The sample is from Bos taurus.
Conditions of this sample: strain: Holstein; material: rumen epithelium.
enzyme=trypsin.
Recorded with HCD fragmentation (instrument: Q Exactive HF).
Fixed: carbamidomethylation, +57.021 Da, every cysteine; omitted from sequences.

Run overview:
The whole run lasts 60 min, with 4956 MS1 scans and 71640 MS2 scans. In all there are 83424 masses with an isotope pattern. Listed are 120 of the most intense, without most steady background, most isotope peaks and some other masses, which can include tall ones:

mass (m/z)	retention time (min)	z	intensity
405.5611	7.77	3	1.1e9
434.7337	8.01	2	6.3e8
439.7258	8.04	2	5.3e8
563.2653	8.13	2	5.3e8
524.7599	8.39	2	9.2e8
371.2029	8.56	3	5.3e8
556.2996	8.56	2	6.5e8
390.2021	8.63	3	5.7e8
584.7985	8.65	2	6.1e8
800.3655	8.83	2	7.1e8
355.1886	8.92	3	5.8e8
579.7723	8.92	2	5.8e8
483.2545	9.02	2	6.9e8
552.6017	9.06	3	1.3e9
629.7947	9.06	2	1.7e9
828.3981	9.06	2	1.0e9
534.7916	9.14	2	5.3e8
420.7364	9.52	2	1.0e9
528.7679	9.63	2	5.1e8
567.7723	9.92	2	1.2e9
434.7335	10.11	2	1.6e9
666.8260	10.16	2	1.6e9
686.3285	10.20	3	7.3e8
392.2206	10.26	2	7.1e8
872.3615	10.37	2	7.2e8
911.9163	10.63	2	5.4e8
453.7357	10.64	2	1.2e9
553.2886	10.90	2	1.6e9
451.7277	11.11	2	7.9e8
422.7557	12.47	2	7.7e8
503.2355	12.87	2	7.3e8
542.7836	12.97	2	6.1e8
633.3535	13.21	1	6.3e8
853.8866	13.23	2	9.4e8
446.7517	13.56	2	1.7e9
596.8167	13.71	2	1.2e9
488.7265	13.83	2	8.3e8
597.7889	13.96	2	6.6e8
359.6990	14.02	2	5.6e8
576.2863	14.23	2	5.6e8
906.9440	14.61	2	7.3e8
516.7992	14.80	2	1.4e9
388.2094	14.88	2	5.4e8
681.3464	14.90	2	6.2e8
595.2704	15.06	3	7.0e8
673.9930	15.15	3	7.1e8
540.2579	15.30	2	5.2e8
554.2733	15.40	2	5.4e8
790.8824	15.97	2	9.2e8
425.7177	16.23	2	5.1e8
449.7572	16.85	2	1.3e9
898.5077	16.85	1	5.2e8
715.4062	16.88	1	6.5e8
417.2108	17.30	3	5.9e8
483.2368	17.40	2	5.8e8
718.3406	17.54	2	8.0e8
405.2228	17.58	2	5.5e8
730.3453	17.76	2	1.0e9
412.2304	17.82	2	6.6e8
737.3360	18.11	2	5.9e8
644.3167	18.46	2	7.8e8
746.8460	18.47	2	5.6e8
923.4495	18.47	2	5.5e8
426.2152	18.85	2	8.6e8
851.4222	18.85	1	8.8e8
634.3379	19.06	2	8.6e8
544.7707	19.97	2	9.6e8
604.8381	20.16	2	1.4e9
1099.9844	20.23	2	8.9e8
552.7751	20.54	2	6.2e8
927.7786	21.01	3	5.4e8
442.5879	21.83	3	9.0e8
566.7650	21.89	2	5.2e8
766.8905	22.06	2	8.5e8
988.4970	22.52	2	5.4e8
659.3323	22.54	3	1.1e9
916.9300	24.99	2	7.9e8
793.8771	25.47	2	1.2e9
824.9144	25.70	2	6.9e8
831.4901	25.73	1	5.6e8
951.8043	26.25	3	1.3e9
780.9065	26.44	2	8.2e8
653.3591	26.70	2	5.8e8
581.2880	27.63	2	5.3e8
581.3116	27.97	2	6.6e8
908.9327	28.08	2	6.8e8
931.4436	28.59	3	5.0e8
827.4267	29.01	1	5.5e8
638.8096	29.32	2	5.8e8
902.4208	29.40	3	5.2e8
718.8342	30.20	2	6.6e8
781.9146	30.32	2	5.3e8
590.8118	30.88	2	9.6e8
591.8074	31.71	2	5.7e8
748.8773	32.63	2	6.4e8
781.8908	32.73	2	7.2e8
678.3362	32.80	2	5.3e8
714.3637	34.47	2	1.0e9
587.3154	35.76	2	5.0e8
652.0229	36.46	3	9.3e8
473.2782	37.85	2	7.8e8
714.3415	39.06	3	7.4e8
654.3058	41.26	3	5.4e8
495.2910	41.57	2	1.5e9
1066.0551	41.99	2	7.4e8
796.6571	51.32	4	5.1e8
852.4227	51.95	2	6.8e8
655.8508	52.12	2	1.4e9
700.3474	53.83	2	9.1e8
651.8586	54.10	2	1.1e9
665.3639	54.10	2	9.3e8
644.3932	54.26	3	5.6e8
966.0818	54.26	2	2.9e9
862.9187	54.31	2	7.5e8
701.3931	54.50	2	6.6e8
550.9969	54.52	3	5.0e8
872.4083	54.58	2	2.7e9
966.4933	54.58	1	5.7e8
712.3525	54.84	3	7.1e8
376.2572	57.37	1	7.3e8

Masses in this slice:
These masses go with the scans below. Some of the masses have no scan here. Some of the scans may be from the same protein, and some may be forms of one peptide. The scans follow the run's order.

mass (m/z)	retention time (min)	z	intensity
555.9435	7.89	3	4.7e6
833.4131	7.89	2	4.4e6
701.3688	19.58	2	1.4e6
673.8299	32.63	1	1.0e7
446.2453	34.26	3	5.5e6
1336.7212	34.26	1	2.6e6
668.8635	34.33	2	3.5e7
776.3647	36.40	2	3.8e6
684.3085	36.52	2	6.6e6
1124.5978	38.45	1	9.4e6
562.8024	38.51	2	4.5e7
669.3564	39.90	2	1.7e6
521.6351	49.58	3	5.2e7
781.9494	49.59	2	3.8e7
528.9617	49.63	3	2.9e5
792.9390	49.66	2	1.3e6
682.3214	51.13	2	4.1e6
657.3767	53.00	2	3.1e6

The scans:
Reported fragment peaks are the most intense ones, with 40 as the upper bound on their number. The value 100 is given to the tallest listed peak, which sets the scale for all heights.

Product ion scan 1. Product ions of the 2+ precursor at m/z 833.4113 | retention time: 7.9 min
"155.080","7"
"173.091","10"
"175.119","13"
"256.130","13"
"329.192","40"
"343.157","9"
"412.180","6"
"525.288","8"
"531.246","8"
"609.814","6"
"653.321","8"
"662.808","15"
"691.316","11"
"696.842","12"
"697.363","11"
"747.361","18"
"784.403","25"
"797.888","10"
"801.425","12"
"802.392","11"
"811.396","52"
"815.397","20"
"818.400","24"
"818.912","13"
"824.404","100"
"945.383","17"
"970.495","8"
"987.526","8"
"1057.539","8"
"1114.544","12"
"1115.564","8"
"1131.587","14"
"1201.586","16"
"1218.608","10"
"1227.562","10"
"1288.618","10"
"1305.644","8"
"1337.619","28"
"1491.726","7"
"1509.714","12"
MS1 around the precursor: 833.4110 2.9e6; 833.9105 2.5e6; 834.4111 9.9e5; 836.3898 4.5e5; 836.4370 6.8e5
Call: ATTSSSGSSVSTAGRPGR [99%]
Source protein: Lamin-B2 (LMNB2, F1MJI7)
Peak labels: 155.080 (b_2-18), 173.091 (b_2), 175.119 (y_1), 256.130 (b_3-18), 329.192 (y_3), 343.157 (b_4-18), 525.288 (y_5-17), 609.814 (y_13(2+)), 653.321 (y_14(2+)), 696.842 (y_15(2+)), 697.363 (y_7-17), 747.361 (y_16(2+)), 784.403 (y_8-17), 797.888 (y_17(2+)), 801.425 (y_8), 824.404 (p-18(2+)), 970.495 (y_10-17), 987.526 (y_10), 1057.539 (y_11-17), 1114.544 (y_12-17), 1131.587 (y_12), 1201.586 (y_13-17), 1218.608 (y_13), 1288.618 (y_14-17), 1305.644 (y_14), 1337.619 (b_15)

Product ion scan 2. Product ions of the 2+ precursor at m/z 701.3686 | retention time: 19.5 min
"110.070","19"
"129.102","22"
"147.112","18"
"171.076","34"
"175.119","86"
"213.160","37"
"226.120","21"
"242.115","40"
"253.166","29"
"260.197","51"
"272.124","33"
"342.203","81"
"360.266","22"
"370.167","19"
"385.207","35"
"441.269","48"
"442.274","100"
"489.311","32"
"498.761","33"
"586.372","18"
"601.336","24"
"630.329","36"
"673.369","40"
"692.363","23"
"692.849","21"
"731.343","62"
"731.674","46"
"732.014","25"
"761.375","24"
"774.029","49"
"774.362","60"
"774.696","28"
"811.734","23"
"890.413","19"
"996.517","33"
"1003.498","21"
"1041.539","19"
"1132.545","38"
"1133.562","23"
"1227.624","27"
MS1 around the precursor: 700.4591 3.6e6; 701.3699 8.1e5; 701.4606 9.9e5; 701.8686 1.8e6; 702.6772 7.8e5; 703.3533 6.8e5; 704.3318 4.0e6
Call: IRELEETVAGER [99%]
Source protein: Lamin-B2 (LMNB2, F1MJI7)
Peak labels: 175.119 (y_1), 253.166 (b_2-17), 692.363 (p-18(2+)), 692.849 (p-17(2+)), 761.375 (y_7), 890.413 (y_8), 1003.498 (y_9), 1041.539 (b_9), 1132.545 (y_10), 1227.624 (b_11)

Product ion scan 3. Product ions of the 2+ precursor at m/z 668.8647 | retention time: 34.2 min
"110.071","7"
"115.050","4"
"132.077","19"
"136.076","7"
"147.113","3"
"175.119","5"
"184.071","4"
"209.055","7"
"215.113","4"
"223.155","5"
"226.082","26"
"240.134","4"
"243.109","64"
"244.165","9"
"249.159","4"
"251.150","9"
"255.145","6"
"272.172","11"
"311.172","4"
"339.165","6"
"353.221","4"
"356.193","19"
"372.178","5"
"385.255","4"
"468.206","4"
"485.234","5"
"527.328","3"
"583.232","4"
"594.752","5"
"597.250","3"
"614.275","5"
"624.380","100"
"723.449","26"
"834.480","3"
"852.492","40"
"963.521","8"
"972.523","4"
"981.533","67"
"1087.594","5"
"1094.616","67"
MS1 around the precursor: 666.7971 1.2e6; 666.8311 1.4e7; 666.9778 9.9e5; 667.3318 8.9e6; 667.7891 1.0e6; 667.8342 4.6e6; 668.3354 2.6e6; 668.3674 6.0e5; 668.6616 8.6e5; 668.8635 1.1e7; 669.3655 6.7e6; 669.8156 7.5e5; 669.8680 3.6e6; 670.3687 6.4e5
Call: NQLEEVPAALPR [99%]
Source protein: Prolargin (PRELP, Q9GKN8)
Peak labels: 175.119 (y_1), 215.113 (a_2), 226.082 (b_2-17), 240.134 (int PAA), 243.109 (b_2), 255.145 (y_2-17), 272.172 (y_2), 339.165 (b_3-17), 356.193 (b_3), 372.178 (int LEE), 385.255 (y_3), 468.206 (b_4-17), 485.234 (b_4), 527.328 (y_5), 597.250 (b_5-17), 614.275 (b_5), 624.380 (y_6), 723.449 (y_7), 834.480 (y_8-18), 852.492 (y_8), 963.521 (y_9-18), 981.533 (y_9), 1094.616 (y_10)

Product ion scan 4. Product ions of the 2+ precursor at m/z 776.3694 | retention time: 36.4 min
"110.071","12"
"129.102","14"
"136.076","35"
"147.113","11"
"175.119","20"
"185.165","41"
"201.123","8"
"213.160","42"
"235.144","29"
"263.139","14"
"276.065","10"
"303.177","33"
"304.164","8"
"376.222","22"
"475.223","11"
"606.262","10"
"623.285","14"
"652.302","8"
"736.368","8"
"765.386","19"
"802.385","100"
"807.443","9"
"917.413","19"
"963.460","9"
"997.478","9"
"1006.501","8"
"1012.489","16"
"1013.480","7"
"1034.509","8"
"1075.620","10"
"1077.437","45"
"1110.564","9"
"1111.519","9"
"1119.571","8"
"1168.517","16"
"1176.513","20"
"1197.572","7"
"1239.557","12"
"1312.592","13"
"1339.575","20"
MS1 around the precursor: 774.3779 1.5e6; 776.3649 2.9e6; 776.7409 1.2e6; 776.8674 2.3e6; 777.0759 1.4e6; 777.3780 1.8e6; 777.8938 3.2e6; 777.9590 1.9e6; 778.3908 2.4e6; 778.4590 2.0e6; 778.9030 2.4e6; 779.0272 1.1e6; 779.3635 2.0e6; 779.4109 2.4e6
Call: LVYVCDPVMGDQR [99%]
Source protein: Pyridoxal kinase (PDXK, Q0II59)
Peak labels: 136.076 (Imm-Y), 175.119 (y_1), 185.165 (a_2), 213.160 (b_2), 235.144 (int VY-28), 263.139 (int VY), 276.065 (int CD), 303.177 (y_2), 376.222 (b_3), 475.223 (y_4), 606.262 (y_5), 802.385 (y_7), 917.413 (y_8), 1077.437 (y_9), 1176.513 (y_10), 1339.575 (y_11)

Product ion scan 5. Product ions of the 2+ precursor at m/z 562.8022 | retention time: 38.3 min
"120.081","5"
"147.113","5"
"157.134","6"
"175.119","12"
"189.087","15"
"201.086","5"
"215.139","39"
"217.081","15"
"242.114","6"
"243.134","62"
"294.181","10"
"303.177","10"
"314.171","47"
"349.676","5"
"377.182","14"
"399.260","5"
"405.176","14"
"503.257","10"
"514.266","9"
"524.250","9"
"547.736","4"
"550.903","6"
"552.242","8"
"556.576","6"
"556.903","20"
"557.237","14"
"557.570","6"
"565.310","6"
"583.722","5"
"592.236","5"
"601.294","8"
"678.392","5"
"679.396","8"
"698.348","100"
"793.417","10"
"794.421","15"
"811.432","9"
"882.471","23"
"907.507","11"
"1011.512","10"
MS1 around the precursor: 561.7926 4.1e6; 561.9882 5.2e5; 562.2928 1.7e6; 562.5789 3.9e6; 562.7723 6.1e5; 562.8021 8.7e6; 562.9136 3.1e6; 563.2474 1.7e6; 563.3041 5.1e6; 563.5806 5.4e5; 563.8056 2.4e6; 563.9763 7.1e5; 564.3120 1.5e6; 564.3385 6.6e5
Call: IEAIPSGYFK [99%]
Source protein: Prolargin (PRELP, Q9GKN8)
Peak labels: 120.081 (Imm-F), 147.113 (y_1), 201.086 (int EA), 215.139 (a_2), 242.114 (int PSG), 243.134 (b_2), 294.181 (y_2), 314.171 (b_3), 349.676 (y_6(2+)), 405.176 (int PSGY), 514.266 (y_4), 552.242 (int PSGYF), 601.294 (y_5), 698.348 (y_6), 793.417 (y_7-18), 811.432 (y_7), 882.471 (y_8), 1011.512 (y_9)

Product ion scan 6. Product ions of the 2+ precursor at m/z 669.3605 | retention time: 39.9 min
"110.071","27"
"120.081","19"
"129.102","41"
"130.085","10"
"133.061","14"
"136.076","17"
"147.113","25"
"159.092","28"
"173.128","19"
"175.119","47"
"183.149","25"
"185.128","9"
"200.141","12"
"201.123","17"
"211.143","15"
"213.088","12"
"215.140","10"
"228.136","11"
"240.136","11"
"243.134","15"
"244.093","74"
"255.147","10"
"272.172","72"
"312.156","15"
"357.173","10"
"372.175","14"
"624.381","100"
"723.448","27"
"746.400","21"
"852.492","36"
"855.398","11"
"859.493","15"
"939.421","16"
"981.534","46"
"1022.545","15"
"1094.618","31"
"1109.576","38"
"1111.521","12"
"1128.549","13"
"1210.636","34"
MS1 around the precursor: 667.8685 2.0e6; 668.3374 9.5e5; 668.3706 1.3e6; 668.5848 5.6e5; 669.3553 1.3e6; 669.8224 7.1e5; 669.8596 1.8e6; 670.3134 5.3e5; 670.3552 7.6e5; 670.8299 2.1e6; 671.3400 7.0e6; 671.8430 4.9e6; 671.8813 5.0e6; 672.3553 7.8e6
Call: NQ[Deamidated]LEEVPAALPR [50%] / N[Deamidated]QLEEVPAALPR [50%]
Too few site-determining ions to place the modification firmly.
Source protein: Prolargin (PRELP, Q9GKN8)
Peak labels, assuming the first: 175.119 (y_1), 183.149 (int LP-28), 185.128 (int AL), 211.143 (int LP), 215.140 (int Q[Deamidated]L-28), 243.134 (int Q[Deamidated]L), 244.093 (b_2), 255.147 (y_2-17), 272.172 (y_2), 357.173 (b_3), 372.175 (int Q[Deamidated]LE), 624.381 (y_6), 723.448 (y_7), 852.492 (y_8), 981.534 (y_9), 1094.618 (y_10)

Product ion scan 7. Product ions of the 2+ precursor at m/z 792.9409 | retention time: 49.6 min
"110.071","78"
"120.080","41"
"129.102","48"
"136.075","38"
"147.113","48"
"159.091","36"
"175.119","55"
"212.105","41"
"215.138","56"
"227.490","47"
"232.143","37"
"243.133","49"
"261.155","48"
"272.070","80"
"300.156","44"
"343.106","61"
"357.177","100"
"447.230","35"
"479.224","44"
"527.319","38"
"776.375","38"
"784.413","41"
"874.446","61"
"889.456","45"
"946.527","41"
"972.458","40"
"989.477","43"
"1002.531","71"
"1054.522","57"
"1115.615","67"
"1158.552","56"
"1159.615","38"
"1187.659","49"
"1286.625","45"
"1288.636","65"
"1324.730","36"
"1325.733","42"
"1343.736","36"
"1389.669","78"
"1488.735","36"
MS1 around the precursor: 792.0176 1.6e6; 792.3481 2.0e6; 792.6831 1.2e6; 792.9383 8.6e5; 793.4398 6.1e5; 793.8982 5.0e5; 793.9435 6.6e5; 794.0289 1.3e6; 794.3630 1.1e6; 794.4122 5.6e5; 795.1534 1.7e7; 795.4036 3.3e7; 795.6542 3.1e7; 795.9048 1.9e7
Call: LENLLLLDLQHNK + a sodium ion in place of a proton (+21.982 Da) (site open) [90%]
Source protein: Prolargin (PRELP, Q9GKN8)
Peak labels: 110.071 (Imm-H), 129.102 (y_1-18), 147.113 (y_1), 215.138 (a_2), 243.133 (b_2), 261.155 (y_2), 357.177 (b_3), 776.375 (y_6), 784.413 (p-17(2+)), 889.456 (y_7), 946.527 (b_8), 1002.531 (y_8), 1115.615 (y_9), 1187.659 (b_10), 1324.730 (b_11), 1325.733 (y_11-17)

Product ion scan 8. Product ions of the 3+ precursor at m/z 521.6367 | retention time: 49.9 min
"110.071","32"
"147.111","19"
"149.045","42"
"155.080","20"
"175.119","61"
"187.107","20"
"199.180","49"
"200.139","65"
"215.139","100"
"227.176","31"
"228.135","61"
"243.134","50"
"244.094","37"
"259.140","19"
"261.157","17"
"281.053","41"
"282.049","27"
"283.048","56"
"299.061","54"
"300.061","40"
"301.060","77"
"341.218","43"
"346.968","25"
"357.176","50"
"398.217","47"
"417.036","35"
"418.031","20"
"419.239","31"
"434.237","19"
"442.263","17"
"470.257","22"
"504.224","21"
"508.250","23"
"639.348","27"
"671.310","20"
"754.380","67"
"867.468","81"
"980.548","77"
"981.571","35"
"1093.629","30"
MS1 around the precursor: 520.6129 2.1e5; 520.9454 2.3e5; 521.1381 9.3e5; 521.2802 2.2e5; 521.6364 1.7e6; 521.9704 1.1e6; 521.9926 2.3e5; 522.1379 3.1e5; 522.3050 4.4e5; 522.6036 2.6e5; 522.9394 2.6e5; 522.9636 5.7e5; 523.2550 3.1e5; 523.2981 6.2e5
Against scan 7, this peptide measures about 21.98 Da lighter. Shared peaks include that scan's b_2, b_3, y_1 and y_2. Shifted by that mass: that scan's y_6 to 754.380, y_7 to 867.468, y_8 to 980.548, y_9 to 1093.629.
Call: LENLLLLDLQHNK [99%]
Source protein: Prolargin (PRELP, Q9GKN8)
Peak labels: 110.071 (Imm-H), 147.111 (y_1), 215.139 (a_2), 243.134 (b_2), 261.157 (y_2), 341.218 (int NLL), 357.176 (b_3), 398.217 (y_3), 434.237 (y_7(2+)), 442.263 (a_4), 470.257 (b_4), 639.348 (y_5), 754.380 (y_6), 867.468 (y_7), 980.548 (y_8), 1093.629 (y_9)

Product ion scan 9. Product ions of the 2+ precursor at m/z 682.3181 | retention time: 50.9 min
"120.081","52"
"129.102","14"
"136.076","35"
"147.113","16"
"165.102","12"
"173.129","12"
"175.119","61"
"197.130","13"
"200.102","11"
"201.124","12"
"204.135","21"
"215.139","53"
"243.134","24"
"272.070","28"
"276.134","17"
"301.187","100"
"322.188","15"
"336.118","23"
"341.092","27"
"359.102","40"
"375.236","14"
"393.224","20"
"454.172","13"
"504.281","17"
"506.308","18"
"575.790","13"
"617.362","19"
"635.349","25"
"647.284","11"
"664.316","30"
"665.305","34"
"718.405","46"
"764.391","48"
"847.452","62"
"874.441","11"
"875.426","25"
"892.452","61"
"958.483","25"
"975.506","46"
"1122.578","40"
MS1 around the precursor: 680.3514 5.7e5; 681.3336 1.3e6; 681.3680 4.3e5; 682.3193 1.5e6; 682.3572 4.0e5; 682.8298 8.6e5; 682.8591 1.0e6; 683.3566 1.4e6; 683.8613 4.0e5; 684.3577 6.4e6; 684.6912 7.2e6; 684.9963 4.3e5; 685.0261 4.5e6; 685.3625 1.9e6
Call: CQ[Ammonia-loss]SLQEELAFR [75%]
Source protein: Lamin-B2 (LMNB2, F1MJI7), if the peptide is right
Peak labels: 120.081 (Imm-F), 175.119 (y_1), 272.070 (b_2), 322.188 (y_2), 341.092 (b_3-18), 359.102 (b_3), 393.224 (y_3), 454.172 (b_4-18), 506.308 (y_4), 635.349 (y_5), 764.391 (y_6), 874.441 (y_7-18), 875.426 (y_7-17), 892.452 (y_7)

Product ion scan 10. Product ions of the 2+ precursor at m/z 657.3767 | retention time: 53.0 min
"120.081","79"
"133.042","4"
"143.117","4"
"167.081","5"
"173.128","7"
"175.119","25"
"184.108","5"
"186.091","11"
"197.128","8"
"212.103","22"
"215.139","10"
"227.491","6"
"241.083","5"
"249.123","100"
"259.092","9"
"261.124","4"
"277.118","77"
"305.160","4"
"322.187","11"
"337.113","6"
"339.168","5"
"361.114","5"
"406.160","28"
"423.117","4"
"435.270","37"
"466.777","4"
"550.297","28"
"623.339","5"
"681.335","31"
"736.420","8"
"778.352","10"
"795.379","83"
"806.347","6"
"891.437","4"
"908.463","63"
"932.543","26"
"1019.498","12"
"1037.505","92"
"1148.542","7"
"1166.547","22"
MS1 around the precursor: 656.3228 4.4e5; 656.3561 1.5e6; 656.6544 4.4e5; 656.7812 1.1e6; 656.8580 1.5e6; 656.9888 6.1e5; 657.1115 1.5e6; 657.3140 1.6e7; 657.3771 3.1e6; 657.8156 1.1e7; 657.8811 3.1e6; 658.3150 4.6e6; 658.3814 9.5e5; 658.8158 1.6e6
Call: GLPNPVLYLAEK [90%]
Source protein: Dual oxidase maturation factor 2 (DUOXA2, A0AAA9TX66)
Peak labels: 143.117 (a_2), 466.777 (y_8(2+)), 623.339 (y_5), 736.420 (y_6), 932.543 (y_8)
Likely interfering peptide: FEELNMDLFR, 2+, precursor 657.31. Ions: 175.119 (y_1), 277.118 (b_2), 322.187 (y_2), 406.160 (b_3), 435.270 (y_3), 550.297 (y_4), 681.335 (y_5), 795.379 (y_6), 908.463 (y_7), 1037.505 (y_8), 1166.547 (y_9)

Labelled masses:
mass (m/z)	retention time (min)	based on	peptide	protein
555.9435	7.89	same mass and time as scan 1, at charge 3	ATTSSSGSSVSTAGRPGR	LMNB2
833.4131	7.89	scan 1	ATTSSSGSSVSTAGRPGR	LMNB2
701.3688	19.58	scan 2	IRELEETVAGER	LMNB2
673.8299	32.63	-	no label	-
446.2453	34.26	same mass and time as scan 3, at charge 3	NQLEEVPAALPR	PRELP
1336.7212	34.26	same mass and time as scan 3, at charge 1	NQLEEVPAALPR	PRELP
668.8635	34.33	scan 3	NQLEEVPAALPR	PRELP
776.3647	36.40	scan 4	LVYVCDPVMGDQR	PDXK
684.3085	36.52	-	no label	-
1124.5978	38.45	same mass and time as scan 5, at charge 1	IEAIPSGYFK	PRELP
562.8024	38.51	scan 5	IEAIPSGYFK	PRELP
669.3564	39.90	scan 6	NQ[Deamidated]LEEVPAALPR (site uncertain)	PRELP
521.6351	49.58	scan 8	LENLLLLDLQHNK	PRELP
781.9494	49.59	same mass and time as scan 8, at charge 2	LENLLLLDLQHNK	PRELP
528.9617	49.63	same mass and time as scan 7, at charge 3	LENLLLLDLQHNK plus a sodium ion in place of a proton (+21.982 Da), site not determined	PRELP
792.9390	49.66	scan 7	LENLLLLDLQHNK and a sodium ion in place of a proton (+21.982 Da), position not fixed by the fragments	PRELP
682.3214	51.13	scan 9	CQ[Ammonia-loss]SLQEELAFR (uncertain)	LMNB2, if the peptide is right
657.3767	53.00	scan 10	GLPNPVLYLAEK	DUOXA2

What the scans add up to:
- Scans 1 and 2: 2 peptides of Lamin-B2 (LMNB2, F1MJI7). These scans cover residues 339-350 and 421-438 of its 628 residues. Scan 9 may belong here too.
- Scans 3, 5, 6, 7 and 8: 3 peptides of Prolargin (PRELP, Q9GKN8). These scans cover residues 159-170, 193-205 and 253-262 of its 381 residues.